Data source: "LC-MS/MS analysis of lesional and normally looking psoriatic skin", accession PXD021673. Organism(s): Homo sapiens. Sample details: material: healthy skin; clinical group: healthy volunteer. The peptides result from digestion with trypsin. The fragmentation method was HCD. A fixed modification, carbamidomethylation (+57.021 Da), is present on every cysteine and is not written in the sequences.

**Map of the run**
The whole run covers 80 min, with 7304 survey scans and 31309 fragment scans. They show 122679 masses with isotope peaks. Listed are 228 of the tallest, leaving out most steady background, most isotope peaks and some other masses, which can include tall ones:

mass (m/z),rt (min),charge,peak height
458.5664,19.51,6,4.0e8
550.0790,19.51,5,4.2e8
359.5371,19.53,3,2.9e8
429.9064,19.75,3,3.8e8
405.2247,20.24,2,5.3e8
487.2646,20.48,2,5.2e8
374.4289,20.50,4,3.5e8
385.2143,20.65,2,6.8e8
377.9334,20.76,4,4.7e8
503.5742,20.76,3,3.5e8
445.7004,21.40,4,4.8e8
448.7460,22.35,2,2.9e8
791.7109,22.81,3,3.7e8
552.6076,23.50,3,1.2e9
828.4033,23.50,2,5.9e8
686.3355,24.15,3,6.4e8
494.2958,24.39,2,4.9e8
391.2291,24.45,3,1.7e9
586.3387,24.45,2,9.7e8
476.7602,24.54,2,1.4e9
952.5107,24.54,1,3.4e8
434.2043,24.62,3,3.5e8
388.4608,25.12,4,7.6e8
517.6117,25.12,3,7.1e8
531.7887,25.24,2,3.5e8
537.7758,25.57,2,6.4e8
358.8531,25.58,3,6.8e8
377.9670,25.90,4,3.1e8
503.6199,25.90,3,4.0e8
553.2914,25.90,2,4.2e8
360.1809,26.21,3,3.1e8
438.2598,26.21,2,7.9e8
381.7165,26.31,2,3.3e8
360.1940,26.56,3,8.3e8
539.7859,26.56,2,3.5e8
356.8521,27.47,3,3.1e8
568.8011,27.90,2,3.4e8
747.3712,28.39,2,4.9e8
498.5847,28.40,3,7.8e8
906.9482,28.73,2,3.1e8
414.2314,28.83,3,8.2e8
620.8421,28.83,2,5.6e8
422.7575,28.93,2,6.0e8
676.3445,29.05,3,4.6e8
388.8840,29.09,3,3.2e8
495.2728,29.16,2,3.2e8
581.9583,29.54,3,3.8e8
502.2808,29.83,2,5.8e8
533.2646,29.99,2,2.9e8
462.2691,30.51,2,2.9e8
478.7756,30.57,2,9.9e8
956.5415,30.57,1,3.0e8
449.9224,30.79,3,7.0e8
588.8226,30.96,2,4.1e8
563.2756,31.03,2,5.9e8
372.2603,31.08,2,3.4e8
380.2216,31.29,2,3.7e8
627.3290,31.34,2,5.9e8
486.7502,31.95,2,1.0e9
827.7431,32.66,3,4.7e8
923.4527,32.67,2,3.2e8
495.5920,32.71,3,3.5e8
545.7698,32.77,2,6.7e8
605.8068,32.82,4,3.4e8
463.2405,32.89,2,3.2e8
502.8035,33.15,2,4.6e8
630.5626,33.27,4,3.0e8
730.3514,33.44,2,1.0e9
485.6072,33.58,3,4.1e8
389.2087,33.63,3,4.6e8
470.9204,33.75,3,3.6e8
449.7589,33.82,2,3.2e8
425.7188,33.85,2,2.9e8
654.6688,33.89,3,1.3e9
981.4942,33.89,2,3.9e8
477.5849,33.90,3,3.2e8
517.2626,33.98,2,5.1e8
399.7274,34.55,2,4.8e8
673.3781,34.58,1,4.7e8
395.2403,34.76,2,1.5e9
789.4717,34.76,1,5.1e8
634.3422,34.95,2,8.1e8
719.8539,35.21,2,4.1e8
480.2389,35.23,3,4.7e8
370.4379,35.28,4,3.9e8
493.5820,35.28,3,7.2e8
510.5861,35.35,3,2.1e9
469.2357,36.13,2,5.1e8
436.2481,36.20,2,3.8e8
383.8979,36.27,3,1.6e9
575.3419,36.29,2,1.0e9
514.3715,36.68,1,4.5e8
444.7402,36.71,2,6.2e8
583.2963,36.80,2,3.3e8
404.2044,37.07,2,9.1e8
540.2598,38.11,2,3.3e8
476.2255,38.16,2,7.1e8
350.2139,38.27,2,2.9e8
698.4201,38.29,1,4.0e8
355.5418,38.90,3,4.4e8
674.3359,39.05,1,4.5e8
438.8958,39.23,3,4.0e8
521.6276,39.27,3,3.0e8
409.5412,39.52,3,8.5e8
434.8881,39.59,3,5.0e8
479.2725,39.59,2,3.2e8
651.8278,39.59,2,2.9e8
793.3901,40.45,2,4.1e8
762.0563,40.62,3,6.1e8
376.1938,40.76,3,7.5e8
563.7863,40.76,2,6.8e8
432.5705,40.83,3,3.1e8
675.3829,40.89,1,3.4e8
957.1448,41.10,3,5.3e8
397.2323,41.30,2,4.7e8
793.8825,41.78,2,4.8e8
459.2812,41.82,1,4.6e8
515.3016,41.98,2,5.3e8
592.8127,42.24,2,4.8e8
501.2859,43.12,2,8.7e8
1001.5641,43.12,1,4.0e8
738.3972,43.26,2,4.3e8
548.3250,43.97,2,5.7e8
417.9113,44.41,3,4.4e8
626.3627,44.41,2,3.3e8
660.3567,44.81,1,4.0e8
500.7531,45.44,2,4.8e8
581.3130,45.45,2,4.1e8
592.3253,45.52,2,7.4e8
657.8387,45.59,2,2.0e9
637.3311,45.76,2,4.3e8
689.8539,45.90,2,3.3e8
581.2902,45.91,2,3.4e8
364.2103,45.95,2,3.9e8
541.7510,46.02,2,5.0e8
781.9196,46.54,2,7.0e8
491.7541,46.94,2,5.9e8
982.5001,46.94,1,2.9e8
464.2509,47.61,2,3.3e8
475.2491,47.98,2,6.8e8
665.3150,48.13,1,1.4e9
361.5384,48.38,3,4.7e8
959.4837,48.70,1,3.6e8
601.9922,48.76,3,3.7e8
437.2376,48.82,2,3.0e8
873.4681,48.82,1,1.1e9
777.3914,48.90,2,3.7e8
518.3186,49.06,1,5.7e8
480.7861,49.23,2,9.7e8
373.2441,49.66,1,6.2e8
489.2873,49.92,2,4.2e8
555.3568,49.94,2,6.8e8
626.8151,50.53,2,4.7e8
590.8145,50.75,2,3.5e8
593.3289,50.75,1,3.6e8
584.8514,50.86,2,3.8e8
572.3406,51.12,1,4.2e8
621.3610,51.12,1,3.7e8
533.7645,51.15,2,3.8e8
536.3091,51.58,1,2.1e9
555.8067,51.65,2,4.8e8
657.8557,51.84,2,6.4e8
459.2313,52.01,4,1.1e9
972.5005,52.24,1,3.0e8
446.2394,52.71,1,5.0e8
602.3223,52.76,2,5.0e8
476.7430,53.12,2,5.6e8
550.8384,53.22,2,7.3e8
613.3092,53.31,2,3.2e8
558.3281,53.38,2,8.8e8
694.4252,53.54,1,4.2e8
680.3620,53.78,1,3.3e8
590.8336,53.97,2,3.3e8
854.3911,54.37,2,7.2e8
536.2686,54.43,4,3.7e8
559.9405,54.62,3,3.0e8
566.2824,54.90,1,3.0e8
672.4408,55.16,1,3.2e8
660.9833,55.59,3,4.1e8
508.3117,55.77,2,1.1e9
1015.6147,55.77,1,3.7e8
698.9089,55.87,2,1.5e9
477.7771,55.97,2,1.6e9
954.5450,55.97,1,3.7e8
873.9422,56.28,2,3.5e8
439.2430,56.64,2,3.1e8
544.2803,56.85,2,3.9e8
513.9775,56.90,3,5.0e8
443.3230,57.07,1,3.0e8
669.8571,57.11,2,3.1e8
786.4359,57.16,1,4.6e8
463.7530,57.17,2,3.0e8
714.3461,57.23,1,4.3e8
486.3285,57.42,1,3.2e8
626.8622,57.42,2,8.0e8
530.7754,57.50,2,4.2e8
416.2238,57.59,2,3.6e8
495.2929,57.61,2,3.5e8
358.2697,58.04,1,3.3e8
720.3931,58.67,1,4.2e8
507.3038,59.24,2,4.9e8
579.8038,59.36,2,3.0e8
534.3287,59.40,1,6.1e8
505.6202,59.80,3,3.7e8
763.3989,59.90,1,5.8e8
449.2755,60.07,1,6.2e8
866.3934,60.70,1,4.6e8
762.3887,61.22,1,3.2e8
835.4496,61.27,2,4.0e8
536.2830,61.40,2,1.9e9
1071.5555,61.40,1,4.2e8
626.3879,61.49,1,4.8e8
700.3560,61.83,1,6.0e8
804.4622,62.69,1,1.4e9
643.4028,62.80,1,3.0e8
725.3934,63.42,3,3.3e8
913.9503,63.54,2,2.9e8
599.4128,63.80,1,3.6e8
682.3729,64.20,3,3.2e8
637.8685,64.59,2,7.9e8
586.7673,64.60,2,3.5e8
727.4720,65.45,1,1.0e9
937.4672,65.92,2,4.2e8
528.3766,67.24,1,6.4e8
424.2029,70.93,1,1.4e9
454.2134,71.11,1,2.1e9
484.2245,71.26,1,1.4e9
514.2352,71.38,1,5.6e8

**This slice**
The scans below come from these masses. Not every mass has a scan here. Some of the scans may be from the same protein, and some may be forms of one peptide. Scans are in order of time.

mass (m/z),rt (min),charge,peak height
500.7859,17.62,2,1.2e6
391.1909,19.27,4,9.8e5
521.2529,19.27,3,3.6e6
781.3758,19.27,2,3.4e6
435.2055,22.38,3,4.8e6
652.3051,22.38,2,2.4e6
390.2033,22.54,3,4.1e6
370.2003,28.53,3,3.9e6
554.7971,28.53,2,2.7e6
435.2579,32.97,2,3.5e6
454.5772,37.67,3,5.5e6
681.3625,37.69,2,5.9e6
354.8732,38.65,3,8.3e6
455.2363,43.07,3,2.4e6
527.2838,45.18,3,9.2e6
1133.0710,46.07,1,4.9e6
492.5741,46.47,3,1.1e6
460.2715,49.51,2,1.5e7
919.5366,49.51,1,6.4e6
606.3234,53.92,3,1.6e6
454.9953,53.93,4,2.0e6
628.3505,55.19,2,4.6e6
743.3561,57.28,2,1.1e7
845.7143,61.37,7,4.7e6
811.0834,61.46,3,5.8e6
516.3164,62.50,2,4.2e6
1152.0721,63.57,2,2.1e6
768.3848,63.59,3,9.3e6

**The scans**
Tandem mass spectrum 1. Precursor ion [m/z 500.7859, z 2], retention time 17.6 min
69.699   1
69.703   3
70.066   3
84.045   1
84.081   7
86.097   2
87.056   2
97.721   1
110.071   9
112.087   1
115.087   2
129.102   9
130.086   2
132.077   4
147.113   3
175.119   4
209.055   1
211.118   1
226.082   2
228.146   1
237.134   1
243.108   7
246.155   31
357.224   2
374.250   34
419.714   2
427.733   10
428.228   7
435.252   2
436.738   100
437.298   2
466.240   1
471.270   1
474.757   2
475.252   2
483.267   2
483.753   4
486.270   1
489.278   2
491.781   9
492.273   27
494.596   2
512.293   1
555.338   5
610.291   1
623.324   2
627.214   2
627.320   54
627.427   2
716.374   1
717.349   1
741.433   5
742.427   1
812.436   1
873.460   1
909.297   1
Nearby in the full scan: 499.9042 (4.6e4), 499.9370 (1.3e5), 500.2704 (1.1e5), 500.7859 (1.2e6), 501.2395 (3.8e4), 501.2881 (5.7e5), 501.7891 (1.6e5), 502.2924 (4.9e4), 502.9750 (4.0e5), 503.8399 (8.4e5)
Peak labels:
  84.045 immonium Q-NH3
  84.081 immonium K-NH3
  86.097 immonium L/I
  87.056 a1
  112.087 immonium R-NH3
  129.102 y1-H2O
  130.086 y1-NH3
  147.113 y1
  226.082 b2-NH3
  228.146 internal-AR
  243.108 b2
  357.224 y3-NH3
  374.250 y3
  427.733 b7++
  435.252 y7-NH3++
  471.270 y4-H2O
  489.278 y4
  491.781 precursor-H2O++
  492.273 precursor-NH3++
  512.293 b4
  610.291 b5-NH3
  627.320 b5
  741.433 y6-NH3
Peptide: NQIRDARK
How sure: 90%
Lower-ranked matches: -
From: Guanine nucleotide-binding protein G(I)/G(S)/G(T) subunit beta-2 (GNB2, P62879) (or a close relative)

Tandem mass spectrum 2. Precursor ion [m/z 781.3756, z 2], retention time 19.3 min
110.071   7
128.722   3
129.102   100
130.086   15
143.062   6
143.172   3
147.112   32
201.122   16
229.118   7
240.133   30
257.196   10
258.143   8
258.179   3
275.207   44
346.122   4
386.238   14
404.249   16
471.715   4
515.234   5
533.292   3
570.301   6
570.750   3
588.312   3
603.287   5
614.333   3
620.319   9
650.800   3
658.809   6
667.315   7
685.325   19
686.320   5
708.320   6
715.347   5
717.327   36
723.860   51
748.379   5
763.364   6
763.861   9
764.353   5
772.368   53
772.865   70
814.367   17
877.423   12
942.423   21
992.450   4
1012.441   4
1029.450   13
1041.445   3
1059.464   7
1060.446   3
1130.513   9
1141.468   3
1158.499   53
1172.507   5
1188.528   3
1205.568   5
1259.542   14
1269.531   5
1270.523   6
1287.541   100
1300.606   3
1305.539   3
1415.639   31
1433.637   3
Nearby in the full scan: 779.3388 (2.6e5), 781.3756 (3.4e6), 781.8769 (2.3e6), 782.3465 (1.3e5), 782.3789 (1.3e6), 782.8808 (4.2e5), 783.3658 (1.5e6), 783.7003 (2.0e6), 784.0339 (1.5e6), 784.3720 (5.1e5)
Peak labels:
  129.102 y1-H2O
  130.086 y1-NH3
  147.112 y1
  201.122 a2
  229.118 b2
  240.133 internal-EK-H2O
  257.196 y2-H2O
  258.143 internal-EK
  258.179 y2-NH3
  275.207 y2
  346.122 internal-SEE
  386.238 y3-H2O
  404.249 y3
  471.715 b8++
  515.234 b9++
  533.292 y4
  570.301 b5
  570.750 b10-H2O++
  603.287 y10++
  620.319 y5
  658.809 y11-NH3++
  667.315 y11++
  685.325 b6
  708.320 b12++
  715.347 y12-NH3++
  723.860 y12++
  748.379 y6
  772.368 precursor-H2O++
  772.865 precursor-NH3++
  814.367 b7
  877.423 y7
  942.423 b8
  992.450 y8
  1012.441 b9-NH3
  1029.450 b9
  1141.468 b10-NH3
  1158.499 b10
  1205.568 y10
  1259.542 a11
  1269.531 b11-H2O
  1270.523 b11-NH3
  1287.541 b11
  1415.639 b12
Peptide: DLQGRDEQSEEKK
How sure: 99%
Lower-ranked matches: -
From: Myosin-9 (MYH9, P35579)

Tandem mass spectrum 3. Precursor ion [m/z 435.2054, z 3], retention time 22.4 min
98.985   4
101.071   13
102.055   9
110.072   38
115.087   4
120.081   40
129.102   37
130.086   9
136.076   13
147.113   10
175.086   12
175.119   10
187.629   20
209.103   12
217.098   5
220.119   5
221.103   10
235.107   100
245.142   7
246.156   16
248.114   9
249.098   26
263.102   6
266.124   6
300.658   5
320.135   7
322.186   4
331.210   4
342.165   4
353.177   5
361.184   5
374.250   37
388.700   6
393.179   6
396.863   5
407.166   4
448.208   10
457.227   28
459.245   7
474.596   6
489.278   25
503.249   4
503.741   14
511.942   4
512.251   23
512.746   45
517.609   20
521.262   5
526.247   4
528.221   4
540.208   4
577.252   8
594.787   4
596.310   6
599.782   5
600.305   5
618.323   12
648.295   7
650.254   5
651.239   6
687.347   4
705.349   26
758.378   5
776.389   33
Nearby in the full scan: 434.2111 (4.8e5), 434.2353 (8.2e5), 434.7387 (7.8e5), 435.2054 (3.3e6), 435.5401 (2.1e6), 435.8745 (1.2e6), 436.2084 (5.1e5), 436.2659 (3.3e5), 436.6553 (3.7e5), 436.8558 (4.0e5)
Peak labels:
  101.071 immonium Q
  102.055 immonium E
  110.072 immonium H
  120.081 immonium F
  129.102 y1-H2O
  130.086 y1-NH3
  147.113 y1
  187.629 y3++
  209.103 internal-HA
  235.107 a2
  245.142 y4++
  263.102 b2
  266.124 internal-QH
  300.658 y5-H2O++
  353.177 y6++
  374.250 y3
  388.700 y7++
  396.863 y10+++
  457.227 y8++
  489.278 y4
  512.251 y9-H2O++
  512.746 y9-NH3++
  521.262 y9++
  528.221 b4
  594.787 y10++
  600.305 y5-H2O
  618.323 y5
  687.347 y6-H2O
  705.349 y6
  758.378 y7-H2O
  776.389 y7
Peptide: DFQHASEDARK
How sure: 99%
Lower-ranked matches: -
From: Leukocyte elastase inhibitor (SERPINB1, P30740)

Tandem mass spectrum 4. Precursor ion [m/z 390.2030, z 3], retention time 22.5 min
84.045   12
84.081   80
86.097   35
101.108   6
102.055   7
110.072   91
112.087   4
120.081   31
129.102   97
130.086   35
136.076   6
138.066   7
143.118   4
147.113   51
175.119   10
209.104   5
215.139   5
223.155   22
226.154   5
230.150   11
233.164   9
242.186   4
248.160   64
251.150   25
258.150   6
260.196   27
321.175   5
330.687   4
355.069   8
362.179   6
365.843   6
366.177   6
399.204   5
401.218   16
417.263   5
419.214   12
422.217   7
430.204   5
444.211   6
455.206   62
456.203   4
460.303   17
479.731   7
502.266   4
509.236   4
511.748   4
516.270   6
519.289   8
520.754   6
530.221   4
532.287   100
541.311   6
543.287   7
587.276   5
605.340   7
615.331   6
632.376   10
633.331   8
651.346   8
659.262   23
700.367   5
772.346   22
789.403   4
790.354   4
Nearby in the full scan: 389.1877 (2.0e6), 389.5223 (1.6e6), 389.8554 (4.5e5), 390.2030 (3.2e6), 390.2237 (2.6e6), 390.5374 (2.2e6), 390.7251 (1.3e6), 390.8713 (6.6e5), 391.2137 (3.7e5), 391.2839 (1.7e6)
Peak labels:
  84.045 immonium E-H2O
  84.081 immonium K-NH3
  86.097 immonium L/I
  101.108 immonium K
  102.055 immonium E
  110.072 immonium H
  112.087 immonium R-NH3
  129.102 y1-H2O
  130.086 y1-NH3
  147.113 y1
  223.155 a2
  242.186 y2-H2O
  251.150 b2
  260.196 y2
  330.687 y5++
  362.179 b3-H2O
  455.206 b7++
  509.236 b4
  511.748 b8++
  516.270 y8++
  530.221 internal-EERD
  789.403 y6
Peptide: HLEEERDLK
How sure: 99%
Lower-ranked matches: -
From: Myosin-9 (MYH9, P35579) (or a close relative)

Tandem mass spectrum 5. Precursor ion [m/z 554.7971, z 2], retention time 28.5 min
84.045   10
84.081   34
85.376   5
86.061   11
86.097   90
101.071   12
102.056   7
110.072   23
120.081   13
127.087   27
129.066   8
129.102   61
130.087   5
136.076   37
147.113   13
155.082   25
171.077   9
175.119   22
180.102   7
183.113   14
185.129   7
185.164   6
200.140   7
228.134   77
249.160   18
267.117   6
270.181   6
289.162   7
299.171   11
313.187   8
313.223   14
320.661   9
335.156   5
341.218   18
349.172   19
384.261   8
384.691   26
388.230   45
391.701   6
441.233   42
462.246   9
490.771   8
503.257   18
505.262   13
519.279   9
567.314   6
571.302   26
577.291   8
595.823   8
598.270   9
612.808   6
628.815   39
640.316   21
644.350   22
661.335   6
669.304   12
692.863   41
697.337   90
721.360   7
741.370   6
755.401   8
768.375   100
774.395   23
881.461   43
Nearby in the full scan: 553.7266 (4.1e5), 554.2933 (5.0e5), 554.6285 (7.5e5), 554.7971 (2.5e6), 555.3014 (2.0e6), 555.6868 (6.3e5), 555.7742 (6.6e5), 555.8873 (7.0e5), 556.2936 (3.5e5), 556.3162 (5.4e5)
Peak labels:
  86.097 immonium L/I
  101.071 a2
  110.072 immonium H
  129.066 b2
  185.129 internal-LA
  200.140 a3
  228.134 b3
  270.181 internal-GVL
  313.223 a4
  320.661 y5++
  341.218 b4
  349.172 y6++
  384.691 y7++
  388.230 y3
  441.233 y8++
  490.771 y9++
  503.257 y4
  519.279 y10++
  640.316 y5
  697.337 y6
  721.360 b8
  768.375 y7
  881.461 y8
Peptide: AGVLAGHDNRV
How sure: 99%
Lower-ranked matches: -
From: Guanine nucleotide-binding protein G(I)/G(S)/G(T) subunit beta-2 (GNB2, P62879) (or a close relative)

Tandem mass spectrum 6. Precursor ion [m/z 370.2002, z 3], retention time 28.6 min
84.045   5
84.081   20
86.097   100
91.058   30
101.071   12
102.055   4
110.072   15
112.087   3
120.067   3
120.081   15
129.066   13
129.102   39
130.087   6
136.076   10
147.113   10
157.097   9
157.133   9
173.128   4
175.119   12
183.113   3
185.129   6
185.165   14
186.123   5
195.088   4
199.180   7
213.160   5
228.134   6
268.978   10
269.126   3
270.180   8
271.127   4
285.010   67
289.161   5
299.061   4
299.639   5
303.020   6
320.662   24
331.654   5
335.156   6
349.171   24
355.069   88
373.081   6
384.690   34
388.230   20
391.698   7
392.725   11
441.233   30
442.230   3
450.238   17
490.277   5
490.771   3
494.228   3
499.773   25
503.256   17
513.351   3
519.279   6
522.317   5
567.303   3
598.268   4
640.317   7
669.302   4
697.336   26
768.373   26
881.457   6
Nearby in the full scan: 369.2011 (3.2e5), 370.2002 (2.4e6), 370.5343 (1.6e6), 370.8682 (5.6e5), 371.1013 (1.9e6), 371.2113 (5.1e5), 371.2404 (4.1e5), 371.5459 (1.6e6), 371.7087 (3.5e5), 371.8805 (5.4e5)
The same neutral mass as scan 5, at another charge and at about the same time. Recurring here: that scan's y6, y6++, y7, y7++, y8, y8++, y9++ and y10++.
Peak labels:
  86.097 immonium L/I
  101.071 a2
  110.072 immonium H
  112.087 immonium R-NH3
  129.066 b2
  129.102 internal-GV-CO
  157.097 internal-GV
  157.133 internal-LA-CO
  185.129 internal-LA
  185.165 internal-VL-CO
  195.088 internal-GH
  213.160 internal-VL
  228.134 b3
  270.180 internal-GVL
  320.662 y5++
  349.171 y6++
  384.690 y7++
  388.230 y3
  441.233 y8++
  490.771 y9++
  503.256 y4
  519.279 y10++
  640.317 y5
  697.336 y6
  768.373 y7
  881.457 y8
Peptide: AGVLAGHDNRV
How sure: 99%
Lower-ranked matches: -
From: Guanine nucleotide-binding protein G(I)/G(S)/G(T) subunit beta-2 (GNB2, P62879) (or a close relative)

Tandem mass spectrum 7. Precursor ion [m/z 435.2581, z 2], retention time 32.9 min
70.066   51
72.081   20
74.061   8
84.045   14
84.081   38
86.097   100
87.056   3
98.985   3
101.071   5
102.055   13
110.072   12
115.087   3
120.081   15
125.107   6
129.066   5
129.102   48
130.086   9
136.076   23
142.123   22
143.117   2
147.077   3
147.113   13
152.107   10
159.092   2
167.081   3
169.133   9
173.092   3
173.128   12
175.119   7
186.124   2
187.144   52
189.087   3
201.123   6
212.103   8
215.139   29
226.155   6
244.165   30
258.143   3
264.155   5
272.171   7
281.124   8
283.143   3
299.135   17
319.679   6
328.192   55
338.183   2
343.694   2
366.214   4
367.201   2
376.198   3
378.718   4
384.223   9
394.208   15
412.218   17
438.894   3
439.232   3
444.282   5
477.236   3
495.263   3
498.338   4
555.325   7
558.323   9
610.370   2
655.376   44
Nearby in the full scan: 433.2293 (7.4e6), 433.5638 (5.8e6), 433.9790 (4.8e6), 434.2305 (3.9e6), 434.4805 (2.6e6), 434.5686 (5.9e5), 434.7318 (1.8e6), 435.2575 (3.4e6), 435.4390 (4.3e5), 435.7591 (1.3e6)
Peak labels:
  70.066 immonium P
  74.061 immonium T
  84.081 immonium K-NH3
  86.097 immonium L/I
  87.056 immonium N
  129.102 y1-H2O
  130.086 y1-NH3
  147.113 y1
  173.128 internal-SI-CO
  187.144 a2
  201.123 internal-SI
  212.103 internal-PN
  215.139 b2
  226.155 y2-H2O
  244.165 y2
  281.124 internal-PNS-H2O
  299.135 internal-PNS
  319.679 y6-NH3++
  328.192 y6++
  378.718 y7++
  412.218 internal-PNSI
  444.282 y4
  558.323 y5
  655.376 y6
Peptide: LTPNSIPK
How sure: 99%
Lower-ranked matches: -
From: Myosin-9 (MYH9, P35579)

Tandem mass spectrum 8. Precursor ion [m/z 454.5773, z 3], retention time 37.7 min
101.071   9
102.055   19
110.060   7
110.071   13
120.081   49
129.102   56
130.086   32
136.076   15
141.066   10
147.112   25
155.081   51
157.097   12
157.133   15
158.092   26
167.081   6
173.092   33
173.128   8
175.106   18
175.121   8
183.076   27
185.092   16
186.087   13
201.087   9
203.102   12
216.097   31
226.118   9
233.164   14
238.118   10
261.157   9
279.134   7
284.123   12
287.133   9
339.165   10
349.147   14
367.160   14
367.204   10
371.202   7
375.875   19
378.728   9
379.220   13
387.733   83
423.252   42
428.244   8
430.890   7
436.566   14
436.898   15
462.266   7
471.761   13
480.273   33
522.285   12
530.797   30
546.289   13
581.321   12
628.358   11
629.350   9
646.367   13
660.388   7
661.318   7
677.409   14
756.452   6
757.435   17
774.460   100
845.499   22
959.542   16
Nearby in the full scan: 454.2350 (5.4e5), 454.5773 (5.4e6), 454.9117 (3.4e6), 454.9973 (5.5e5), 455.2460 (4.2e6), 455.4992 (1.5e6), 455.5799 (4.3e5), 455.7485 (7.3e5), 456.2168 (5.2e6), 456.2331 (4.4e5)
Peak labels:
  102.055 a1
  120.081 immonium F
  129.102 y1-H2O
  130.086 y1-NH3
  147.112 y1
  158.092 internal-NA-CO
  173.092 a2
  175.106 internal-TT-CO
  183.076 b2-H2O
  185.092 internal-TT-H2O
  186.087 internal-NA
  201.087 b2
  203.102 internal-TT
  216.097 internal-TN
  261.157 y2
  284.123 b3-H2O
  287.133 internal-TNA
  379.220 y6-NH3++
  387.733 y6++
  423.252 y7++
  471.761 y8-NH3++
  480.273 y8++
  522.285 y9-NH3++
  530.797 y9++
  581.321 y10++
  628.358 internal-PFRLN
  677.409 y5
  757.435 y6-NH3
  774.460 y6
  845.499 y7
  959.542 y8
Peptide: EATTNAPFRLNK
How sure: 99%
Lower-ranked matches: -
From: Leukocyte elastase inhibitor (SERPINB1, P30740)

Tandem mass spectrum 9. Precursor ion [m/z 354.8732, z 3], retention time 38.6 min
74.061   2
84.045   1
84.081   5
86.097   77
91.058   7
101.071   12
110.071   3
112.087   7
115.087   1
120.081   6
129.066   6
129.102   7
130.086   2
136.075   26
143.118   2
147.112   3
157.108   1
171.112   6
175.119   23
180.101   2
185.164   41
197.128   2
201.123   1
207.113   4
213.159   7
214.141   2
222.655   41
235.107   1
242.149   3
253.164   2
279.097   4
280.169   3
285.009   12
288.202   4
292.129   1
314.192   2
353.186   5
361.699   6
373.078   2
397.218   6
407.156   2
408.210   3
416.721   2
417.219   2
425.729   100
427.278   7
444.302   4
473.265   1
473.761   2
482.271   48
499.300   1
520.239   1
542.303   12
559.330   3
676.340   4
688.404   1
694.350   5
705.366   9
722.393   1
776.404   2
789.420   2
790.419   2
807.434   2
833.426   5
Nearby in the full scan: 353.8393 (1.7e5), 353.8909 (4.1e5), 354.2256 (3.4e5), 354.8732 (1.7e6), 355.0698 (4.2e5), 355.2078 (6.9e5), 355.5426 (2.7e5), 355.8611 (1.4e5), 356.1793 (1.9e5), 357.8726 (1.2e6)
Peak labels:
  86.097 immonium L/I
  101.071 internal-GA-CO
  112.087 immonium R-NH3
  129.066 internal-GA
  136.075 immonium Y
  143.118 internal-LG-CO
  157.108 y1-H2O
  171.112 internal-LG
  175.119 y1
  185.164 a2
  207.113 internal-AY-CO
  213.159 b2
  214.141 y3-NH3++
  222.655 y3++
  235.107 internal-AY
  242.149 internal-LGA
  279.097 internal-YD
  280.169 y4++
  292.129 internal-GAY
  314.192 y2-NH3
  353.186 y5-NH3++
  361.699 y5++
  397.218 y6++
  407.156 internal-GAYD
  416.721 y7-H2O++
  417.219 y7-NH3++
  425.729 y7++
  427.278 y3-NH3
  444.302 y3
  473.265 y8-H2O++
  473.761 y8-NH3++
  482.271 y8++
  542.303 y4-NH3
  559.330 y4
  705.366 y5-NH3
  722.393 y5
  776.404 y6-NH3
  833.426 y7-NH3
Peptide: VLGAYDLRR
How sure: 99%
Lower-ranked matches: -
From: Azurocidin (AZU1, P20160)

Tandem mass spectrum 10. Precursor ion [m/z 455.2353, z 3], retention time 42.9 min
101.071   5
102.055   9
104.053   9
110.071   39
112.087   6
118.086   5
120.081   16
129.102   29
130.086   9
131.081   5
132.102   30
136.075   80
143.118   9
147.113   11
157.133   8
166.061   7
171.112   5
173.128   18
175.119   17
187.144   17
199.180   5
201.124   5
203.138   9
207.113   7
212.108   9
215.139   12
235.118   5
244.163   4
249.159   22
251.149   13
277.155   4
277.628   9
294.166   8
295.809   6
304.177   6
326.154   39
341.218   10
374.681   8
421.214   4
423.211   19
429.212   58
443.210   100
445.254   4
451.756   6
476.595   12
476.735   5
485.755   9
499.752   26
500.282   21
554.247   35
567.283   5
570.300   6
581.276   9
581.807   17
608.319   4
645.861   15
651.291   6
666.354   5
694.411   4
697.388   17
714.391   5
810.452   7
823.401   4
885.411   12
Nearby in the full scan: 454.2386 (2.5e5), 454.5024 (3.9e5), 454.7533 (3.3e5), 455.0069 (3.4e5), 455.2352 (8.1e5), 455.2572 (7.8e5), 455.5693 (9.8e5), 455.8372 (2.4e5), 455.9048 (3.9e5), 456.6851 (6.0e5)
Peak labels:
  102.055 immonium E
  104.053 immonium M
  110.071 immonium H
  112.087 immonium R-NH3
  132.102 y1
  136.075 immonium Y
  203.138 y2
  212.108 b3++
  235.118 internal-PH
  249.159 internal-IY-CO
  251.149 internal-HI
  277.155 internal-IY
  277.628 b4++
  294.166 b2
  326.154 b5++
  374.681 b6++
  423.211 b3
  443.210 b7++
  445.254 internal-PPHI
  499.752 b8++
  554.247 b4
  581.276 b9++
  608.319 internal-PPHIY
  810.452 y7
  885.411 b7
Peptide: RHEMPPHIYAI
How sure: 99%
Lower-ranked matches: -
From: Myosin-9 (MYH9, P35579) (or a close relative)

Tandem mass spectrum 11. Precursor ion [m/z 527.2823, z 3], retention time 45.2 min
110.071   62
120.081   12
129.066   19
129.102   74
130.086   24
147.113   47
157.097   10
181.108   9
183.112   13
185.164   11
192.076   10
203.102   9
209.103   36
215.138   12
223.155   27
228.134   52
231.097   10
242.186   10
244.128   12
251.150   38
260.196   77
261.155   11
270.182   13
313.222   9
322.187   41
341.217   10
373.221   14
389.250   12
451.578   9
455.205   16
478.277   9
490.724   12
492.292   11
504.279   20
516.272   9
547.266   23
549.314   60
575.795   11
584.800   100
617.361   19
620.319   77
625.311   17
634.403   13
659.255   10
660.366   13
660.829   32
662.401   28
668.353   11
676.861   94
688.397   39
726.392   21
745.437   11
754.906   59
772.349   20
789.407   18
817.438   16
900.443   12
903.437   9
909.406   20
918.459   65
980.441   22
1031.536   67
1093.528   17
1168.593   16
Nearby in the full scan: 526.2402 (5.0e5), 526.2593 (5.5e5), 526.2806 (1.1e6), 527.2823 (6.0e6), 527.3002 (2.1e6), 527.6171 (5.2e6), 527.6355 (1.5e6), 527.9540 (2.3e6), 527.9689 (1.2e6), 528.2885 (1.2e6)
Against scan 4, the neutral mass is about 411.24 Da heavier. Shared peaks include that scan's y1, y2, y6 and y8++. Shifted by that mass, divided by the ion's charge: scan 4's b2 to 662.401 (b7 here), b7++ to 660.829 (b12++ here).
Peak labels:
  110.071 immonium H
  129.066 b2
  129.102 y1-H2O
  130.086 y1-NH3
  147.113 y1
  157.097 internal-GV
  181.108 internal-AH-CO
  209.103 internal-AH
  228.134 b3
  242.186 y2-H2O
  260.196 y2
  270.182 internal-GVL
  313.222 a4
  341.217 b4
  451.578 y11+++
  516.272 y8++
  549.314 b6
  575.795 y9-H2O++
  584.800 y9++
  620.319 y10++
  634.403 a7
  660.366 y5
  660.829 b12++
  662.401 b7
  668.353 y11-NH3++
  676.861 y11++
  726.392 y12++
  754.906 y13++
  789.407 y6
  900.443 y7-H2O
  918.459 y7
  1031.536 y8
  1168.593 y9
Peptide: AGVLAHLEEERDLK
How sure: 90%
Lower-ranked matches: -
From: Myosin-9 (MYH9, P35579) (or a close relative)
Further peaks fit a co-eluting peptide: HLAGLGLTEAIDKNK/3 at m/z 527.30, with b2 251.150, y2 261.155, b3 322.187, y3 389.250, b5 492.292, y4 504.279, y5 617.361, y6 688.397, y7 817.438

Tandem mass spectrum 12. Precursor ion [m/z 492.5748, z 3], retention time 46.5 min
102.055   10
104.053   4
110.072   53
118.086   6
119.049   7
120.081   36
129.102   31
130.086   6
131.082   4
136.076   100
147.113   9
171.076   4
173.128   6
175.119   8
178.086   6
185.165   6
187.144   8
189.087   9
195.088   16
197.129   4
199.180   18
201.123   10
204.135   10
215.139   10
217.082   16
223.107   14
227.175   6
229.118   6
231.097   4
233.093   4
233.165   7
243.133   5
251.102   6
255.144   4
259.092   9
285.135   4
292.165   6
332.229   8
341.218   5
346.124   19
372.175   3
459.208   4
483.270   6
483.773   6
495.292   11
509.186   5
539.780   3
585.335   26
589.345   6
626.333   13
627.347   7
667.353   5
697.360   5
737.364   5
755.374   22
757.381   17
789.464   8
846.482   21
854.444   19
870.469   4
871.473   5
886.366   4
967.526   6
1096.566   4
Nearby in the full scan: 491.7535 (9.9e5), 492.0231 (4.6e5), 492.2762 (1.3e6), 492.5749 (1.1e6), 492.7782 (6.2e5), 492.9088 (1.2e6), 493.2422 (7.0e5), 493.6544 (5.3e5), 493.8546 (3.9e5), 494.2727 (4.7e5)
Peak labels:
  102.055 immonium E
  104.053 immonium M
  129.102 y1-H2O
  130.086 y1-NH3
  136.076 immonium Y
  147.113 y1
  204.135 y2
  223.107 a2
  233.093 b2-H2O
  251.102 b2
  332.229 y3
  346.124 internal-SEE
  372.175 internal-EEI
  459.208 internal-SEEI
  495.292 y4
  509.186 b4
  539.780 y9-H2O++
  626.333 y5
  737.364 y6-H2O
  755.374 y6
  854.444 y7
  967.526 y8
  1096.566 y9
Peptide: YSEEIVEMYKGK
How sure: 99%
Lower-ranked matches: -
From: Myosin-9 (MYH9, P35579)

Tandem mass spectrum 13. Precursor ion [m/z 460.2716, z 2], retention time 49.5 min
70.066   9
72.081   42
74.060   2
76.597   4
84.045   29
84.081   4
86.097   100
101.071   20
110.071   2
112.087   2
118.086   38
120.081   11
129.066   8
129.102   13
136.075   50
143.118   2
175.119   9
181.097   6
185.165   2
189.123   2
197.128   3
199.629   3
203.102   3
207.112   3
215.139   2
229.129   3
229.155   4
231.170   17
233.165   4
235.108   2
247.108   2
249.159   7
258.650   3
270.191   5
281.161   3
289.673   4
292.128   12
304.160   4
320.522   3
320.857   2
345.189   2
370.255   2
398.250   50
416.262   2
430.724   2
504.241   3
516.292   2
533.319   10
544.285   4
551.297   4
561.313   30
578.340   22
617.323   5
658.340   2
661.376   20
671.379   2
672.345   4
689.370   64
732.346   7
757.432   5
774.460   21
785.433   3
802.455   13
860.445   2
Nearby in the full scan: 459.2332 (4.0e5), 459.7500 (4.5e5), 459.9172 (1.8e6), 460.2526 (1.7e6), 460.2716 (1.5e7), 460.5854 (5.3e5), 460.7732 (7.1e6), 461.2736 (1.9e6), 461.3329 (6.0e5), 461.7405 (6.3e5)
Peak labels:
  72.081 immonium V
  84.045 immonium Q-NH3
  86.097 immonium L/I
  101.071 immonium Q
  112.087 immonium R-NH3
  118.086 y1
  136.075 immonium Y
  231.170 y2
  270.191 b2
  281.161 b4++
  292.128 internal-QY
  345.189 b5++
  370.255 a3
  398.250 b3
  533.319 a4
  544.285 b4-NH3
  561.313 b4
  661.376 a5
  672.345 b5-NH3
  689.370 b5
  774.460 a6
  785.433 b6-NH3
  802.455 b6
Peptide: RIQYQLV
How sure: 95%
Lower-ranked matches: -
From: SH3 domain-binding glutamic acid-rich-like protein 3 (SH3BGRL3, Q9H299)

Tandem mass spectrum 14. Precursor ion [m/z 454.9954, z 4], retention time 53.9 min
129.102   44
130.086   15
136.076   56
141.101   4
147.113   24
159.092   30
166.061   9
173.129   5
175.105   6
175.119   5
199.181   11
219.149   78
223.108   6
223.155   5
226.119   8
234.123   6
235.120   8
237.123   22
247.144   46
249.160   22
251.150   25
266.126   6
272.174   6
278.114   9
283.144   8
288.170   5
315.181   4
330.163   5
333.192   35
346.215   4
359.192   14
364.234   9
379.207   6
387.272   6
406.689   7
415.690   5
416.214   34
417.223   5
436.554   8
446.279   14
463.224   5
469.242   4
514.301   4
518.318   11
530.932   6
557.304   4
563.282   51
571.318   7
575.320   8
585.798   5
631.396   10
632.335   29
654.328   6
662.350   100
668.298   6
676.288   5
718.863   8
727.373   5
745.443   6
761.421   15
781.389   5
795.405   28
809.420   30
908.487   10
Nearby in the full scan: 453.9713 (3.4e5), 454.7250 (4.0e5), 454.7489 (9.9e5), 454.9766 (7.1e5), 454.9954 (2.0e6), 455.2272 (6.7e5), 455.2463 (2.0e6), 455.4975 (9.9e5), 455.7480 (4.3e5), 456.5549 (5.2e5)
Peak labels:
  129.102 y1-H2O
  130.086 y1-NH3
  147.113 y1
  159.092 immonium W
  199.181 a2
  315.181 y2-H2O
  330.163 internal-SEL
  333.192 y2
  364.234 b3
  379.207 internal-LHQ
  446.279 y3
  530.932 y13+++
  557.304 y4-H2O
  575.320 y4
  654.328 y11-H2O++
  662.350 y5
  718.863 y12-NH3++
  727.373 y12++
  761.421 y6
  781.389 b7
  908.487 y7
Peptide: LLHQSSDKFVSELWK
How sure: 99%
Lower-ranked matches: -
From: Myosin-9 (MYH9, P35579)

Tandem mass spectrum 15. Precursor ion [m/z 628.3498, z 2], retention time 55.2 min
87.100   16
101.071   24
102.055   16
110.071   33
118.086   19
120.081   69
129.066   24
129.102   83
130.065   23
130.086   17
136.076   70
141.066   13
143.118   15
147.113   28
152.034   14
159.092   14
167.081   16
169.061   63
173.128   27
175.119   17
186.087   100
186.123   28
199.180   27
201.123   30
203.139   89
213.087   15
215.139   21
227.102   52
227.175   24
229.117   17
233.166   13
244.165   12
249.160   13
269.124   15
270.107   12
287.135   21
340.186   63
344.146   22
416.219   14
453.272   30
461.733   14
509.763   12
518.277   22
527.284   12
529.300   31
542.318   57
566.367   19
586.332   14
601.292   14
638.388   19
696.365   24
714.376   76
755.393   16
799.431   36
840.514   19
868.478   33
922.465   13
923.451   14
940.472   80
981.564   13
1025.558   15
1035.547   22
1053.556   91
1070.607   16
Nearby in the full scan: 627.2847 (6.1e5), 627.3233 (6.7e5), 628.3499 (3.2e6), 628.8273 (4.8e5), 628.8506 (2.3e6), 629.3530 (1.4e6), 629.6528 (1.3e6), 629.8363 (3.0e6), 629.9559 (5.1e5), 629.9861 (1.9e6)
Peak labels:
  101.071 immonium Q
  102.055 immonium E
  169.061 b2-NH3
  186.087 b2
  186.123 internal-GK
  199.180 internal-LL-CO
  203.139 y2
  227.102 internal-PE
  227.175 internal-LL
  269.124 b3-H2O
  270.107 b3-NH3
  287.135 b3
  340.186 internal-IPE
  453.272 internal-IPEL
  461.733 b9-H2O++
  518.277 b10-H2O++
  527.284 b10++
  542.318 y5
  601.292 b6
  696.365 b7-H2O
  714.376 b7
  840.514 y8
  922.465 b9-H2O
  923.451 b9-NH3
  940.472 b9
  1025.558 a10
  1035.547 b10-H2O
  1053.556 b10
  1070.607 y10
Peptide: GQTEGKIPELLA
How sure: 99%
Lower-ranked matches: -
From: Leukocyte elastase inhibitor (SERPINB1, P30740)

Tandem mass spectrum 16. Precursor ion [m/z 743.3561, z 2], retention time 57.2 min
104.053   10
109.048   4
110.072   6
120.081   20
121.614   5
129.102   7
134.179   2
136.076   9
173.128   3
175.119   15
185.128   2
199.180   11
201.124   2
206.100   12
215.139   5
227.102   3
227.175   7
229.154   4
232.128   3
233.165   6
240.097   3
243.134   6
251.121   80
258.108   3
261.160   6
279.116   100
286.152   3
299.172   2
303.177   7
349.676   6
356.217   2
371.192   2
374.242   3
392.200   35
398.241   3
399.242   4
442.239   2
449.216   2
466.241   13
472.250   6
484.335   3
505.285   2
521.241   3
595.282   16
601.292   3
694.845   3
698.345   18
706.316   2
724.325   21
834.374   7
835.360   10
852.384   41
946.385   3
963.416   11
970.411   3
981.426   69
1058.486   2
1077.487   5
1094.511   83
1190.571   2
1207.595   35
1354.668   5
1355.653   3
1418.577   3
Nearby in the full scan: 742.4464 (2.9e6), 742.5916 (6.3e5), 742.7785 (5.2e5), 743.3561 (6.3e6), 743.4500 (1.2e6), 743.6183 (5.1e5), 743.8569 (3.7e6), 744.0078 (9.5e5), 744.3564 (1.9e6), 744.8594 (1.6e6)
Peak labels:
  104.053 immonium M
  120.081 immonium F
  136.076 immonium Y
  175.119 y1
  199.180 internal-IL-CO
  215.139 internal-LE-CO
  227.175 internal-IL
  233.165 internal-FI-CO
  240.097 internal-EQ-H2O
  243.134 internal-LE
  251.121 a2
  258.108 internal-EQ
  261.160 internal-FI
  279.116 b2
  286.152 y2-NH3
  303.177 y2
  356.217 internal-ILE
  371.192 internal-LEQ
  374.242 internal-FIL
  392.200 b3
  449.216 y3-NH3
  466.241 y3
  505.285 b4
  595.282 y4
  706.316 y5-H2O
  724.325 y5
  834.374 y6-H2O
  835.360 y6-NH3
  852.384 y6
  963.416 y7-H2O
  981.426 y7
  1077.487 y8-NH3
  1094.511 y8
  1190.571 y9-NH3
  1207.595 y9
  1354.668 y10
Peptide: MFILEQEEYQR
How sure: 99%
Lower-ranked matches: -
From: Myosin-9 (MYH9, P35579) (or a close relative)

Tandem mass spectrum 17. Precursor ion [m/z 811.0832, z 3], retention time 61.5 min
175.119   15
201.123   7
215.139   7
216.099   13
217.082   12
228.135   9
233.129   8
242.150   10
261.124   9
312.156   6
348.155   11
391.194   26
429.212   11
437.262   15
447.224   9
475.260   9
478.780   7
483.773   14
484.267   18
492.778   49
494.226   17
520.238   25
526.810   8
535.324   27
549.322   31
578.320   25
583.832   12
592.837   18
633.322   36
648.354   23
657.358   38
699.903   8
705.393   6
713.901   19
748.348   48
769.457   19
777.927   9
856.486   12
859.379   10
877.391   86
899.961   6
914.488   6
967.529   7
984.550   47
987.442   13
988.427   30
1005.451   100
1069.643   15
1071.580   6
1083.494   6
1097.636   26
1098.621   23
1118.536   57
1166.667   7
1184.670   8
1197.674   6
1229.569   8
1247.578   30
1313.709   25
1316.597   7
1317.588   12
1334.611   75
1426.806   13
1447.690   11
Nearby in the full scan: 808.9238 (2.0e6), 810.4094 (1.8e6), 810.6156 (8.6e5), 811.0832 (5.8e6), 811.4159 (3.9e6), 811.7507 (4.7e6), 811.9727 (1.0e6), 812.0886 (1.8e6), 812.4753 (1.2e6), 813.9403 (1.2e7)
Peak labels:
  175.119 y1
  201.123 internal-IS
  216.099 internal-SQ
  217.082 internal-ES
  242.150 internal-QI
  391.194 y3
  483.773 b8-H2O++
  484.267 b8-NH3++
  492.778 b8++
  494.226 y8-H2O++
  520.238 y4
  549.322 b9++
  583.832 b10-H2O++
  592.837 b10++
  633.322 y5
  648.354 b11-H2O++
  657.358 b11++
  705.393 b12-NH3++
  713.901 b12++
  748.348 y6
  769.457 b6
  777.927 b13++
  856.486 b7
  859.379 y7-H2O
  877.391 y7
  899.961 b15++
  967.529 b8-NH3
  984.550 b8
  987.442 y8-H2O
  988.427 y8-NH3
  1005.451 y8
  1069.643 a9
  1097.636 b9
  1118.536 y9
  1184.670 b10
  1229.569 y10-H2O
  1247.578 y10
  1313.709 b11
  1316.597 y11-H2O
  1317.588 y11-NH3
  1334.611 y11
  1426.806 b12
  1447.690 y12
Peptide: KIRELESQISELQEDLESER
How sure: 99%
Lower-ranked matches: -
From: Myosin-9 (MYH9, P35579)

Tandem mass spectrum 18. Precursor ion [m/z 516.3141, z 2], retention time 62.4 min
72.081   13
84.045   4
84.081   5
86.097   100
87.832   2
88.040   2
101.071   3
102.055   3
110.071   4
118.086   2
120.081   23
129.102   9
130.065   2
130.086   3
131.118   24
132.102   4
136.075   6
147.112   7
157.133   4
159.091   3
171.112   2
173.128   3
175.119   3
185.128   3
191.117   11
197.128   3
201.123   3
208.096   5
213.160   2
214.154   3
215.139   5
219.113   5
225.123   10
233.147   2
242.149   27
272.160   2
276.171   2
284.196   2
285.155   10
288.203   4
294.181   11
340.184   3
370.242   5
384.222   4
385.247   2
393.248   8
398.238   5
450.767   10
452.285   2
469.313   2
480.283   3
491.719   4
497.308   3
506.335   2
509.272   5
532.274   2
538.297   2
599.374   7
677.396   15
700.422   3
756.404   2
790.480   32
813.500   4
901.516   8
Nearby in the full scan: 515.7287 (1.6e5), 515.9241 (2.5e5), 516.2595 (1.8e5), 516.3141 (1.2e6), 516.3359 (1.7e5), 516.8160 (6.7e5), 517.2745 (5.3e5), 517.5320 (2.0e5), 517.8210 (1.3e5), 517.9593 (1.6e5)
Peak labels:
  72.081 immonium V
  84.045 immonium Q-NH3
  84.081 immonium K-NH3
  86.097 immonium L/I
  101.071 immonium Q
  120.081 immonium F
  129.102 y1-H2O
  130.086 y1-NH3
  147.112 y1
  171.112 internal-LG
  213.160 internal-IV
  214.154 a2
  225.123 b2-NH3
  242.149 b2
  276.171 y2-H2O
  285.155 internal-LGN
  294.181 y2
  384.222 internal-GNIV
  393.248 y3
  398.238 internal-LGNI
  506.335 y4
  509.272 b5-NH3
  677.396 y6
  790.480 y7
  901.516 y8-NH3
Peptide: LQLGNIVFK
How sure: 99%
Lower-ranked matches: -
From: Myosin-9 (MYH9, P35579) (or a close relative)

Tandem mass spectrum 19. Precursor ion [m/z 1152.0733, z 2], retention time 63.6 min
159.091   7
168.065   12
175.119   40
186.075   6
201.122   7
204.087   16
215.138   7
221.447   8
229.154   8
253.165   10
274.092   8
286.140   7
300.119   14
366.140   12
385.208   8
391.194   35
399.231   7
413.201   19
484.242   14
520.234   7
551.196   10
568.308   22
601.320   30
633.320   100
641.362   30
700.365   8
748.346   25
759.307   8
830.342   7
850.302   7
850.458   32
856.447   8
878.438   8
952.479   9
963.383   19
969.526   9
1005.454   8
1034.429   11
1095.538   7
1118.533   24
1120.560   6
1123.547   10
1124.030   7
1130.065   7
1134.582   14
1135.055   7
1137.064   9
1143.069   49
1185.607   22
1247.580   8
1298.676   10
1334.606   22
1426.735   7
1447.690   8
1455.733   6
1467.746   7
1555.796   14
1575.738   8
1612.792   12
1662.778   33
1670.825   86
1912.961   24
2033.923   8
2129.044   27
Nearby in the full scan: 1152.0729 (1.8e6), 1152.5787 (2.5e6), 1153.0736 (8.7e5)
Compared with scan 17, this peptide measures about 128.10 Da lighter. Shared peaks include that scan's y4, y5, y6, y8, y9, y10, y11 and y12. Moved by the same mass: scan 17's b6 to 641.362 (b5 here), b8 to 856.447 (b7 here), b9 to 969.526 (b8 here), b11 to 1185.607 (b10 here).
Peak labels:
  175.119 y1
  201.122 internal-IS
  253.165 b2-NH3
  391.194 y3
  399.231 b3
  520.234 y4
  633.320 y5
  641.362 b5
  748.346 y6
  856.447 b7
  969.526 b8
  1005.454 y8
  1095.538 y18++
  1118.533 y9
  1143.069 precursor-H2O++
  1185.607 b10
  1247.580 y10
  1298.676 b11
  1334.606 y11
  1426.735 b12
  1447.690 y12
  1555.796 b13
  1575.738 y13
  1662.778 y14
  1670.825 b14
  1912.961 b16
  2033.923 y17
  2129.044 b18
Peptide: IRELESQISELQEDLESER
How sure: 99%
Lower-ranked matches: -
From: Myosin-9 (MYH9, P35579)

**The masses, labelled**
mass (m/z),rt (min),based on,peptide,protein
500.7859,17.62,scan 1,NQIRDARK,GNB2 (or a close relative)
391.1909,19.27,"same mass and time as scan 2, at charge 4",DLQGRDEQSEEKK,MYH9
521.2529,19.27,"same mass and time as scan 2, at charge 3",DLQGRDEQSEEKK,MYH9
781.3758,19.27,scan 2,DLQGRDEQSEEKK,MYH9
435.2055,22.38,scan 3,DFQHASEDARK,SERPINB1
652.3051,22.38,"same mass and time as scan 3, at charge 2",DFQHASEDARK,SERPINB1
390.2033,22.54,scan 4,HLEEERDLK,MYH9 (or a close relative)
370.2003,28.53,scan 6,AGVLAGHDNRV,GNB2 (or a close relative)
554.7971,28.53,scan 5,AGVLAGHDNRV,GNB2 (or a close relative)
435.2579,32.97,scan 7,LTPNSIPK,MYH9
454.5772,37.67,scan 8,EATTNAPFRLNK,SERPINB1
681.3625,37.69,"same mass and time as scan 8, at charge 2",EATTNAPFRLNK,SERPINB1
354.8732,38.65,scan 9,VLGAYDLRR,AZU1
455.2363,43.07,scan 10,RHEMPPHIYAI,MYH9 (or a close relative)
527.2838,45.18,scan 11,AGVLAHLEEERDLK,MYH9 (or a close relative)
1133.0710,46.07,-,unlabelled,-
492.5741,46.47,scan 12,YSEEIVEMYKGK,MYH9
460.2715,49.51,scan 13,RIQYQLV,SH3BGRL3
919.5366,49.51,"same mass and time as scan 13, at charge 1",RIQYQLV,SH3BGRL3
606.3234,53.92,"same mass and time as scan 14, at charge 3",LLHQSSDKFVSELWK,MYH9
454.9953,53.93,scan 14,LLHQSSDKFVSELWK,MYH9
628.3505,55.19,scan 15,GQTEGKIPELLA,SERPINB1
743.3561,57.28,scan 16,MFILEQEEYQR,MYH9 (or a close relative)
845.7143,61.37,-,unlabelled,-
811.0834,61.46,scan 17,KIRELESQISELQEDLESER,MYH9
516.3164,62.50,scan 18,LQLGNIVFK,MYH9 (or a close relative)
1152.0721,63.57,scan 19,IRELESQISELQEDLESER,MYH9
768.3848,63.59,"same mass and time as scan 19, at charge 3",IRELESQISELQEDLESER,MYH9

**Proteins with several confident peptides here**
- Scans 1, 5 and 6: 2 peptides of Guanine nucleotide-binding protein G(I)/G(S)/G(T) subunit beta-2 (GNB2, P62879). These scans cover residues 16-23 and 305-315 of its 340 residues. Each could also come from a close relative.
- Scans 2, 4, 7, 10, 11, 12, 14, 16, 17, 18 and 19: 11 peptides of Myosin-9 (MYH9, P35579). These scans cover residues 130-141, 143-153, 347-355, 484-494, 599-613, 724-731, 765-778, 1105-1124 and 1572-1584 of its 1960 residues. 5 of the peptides could also come from a close relative.
- Scans 3, 8 and 15: 3 peptides of Leukocyte elastase inhibitor (SERPINB1, P30740). These scans cover residues 120-130, 138-149 and 178-189 of its 379 residues.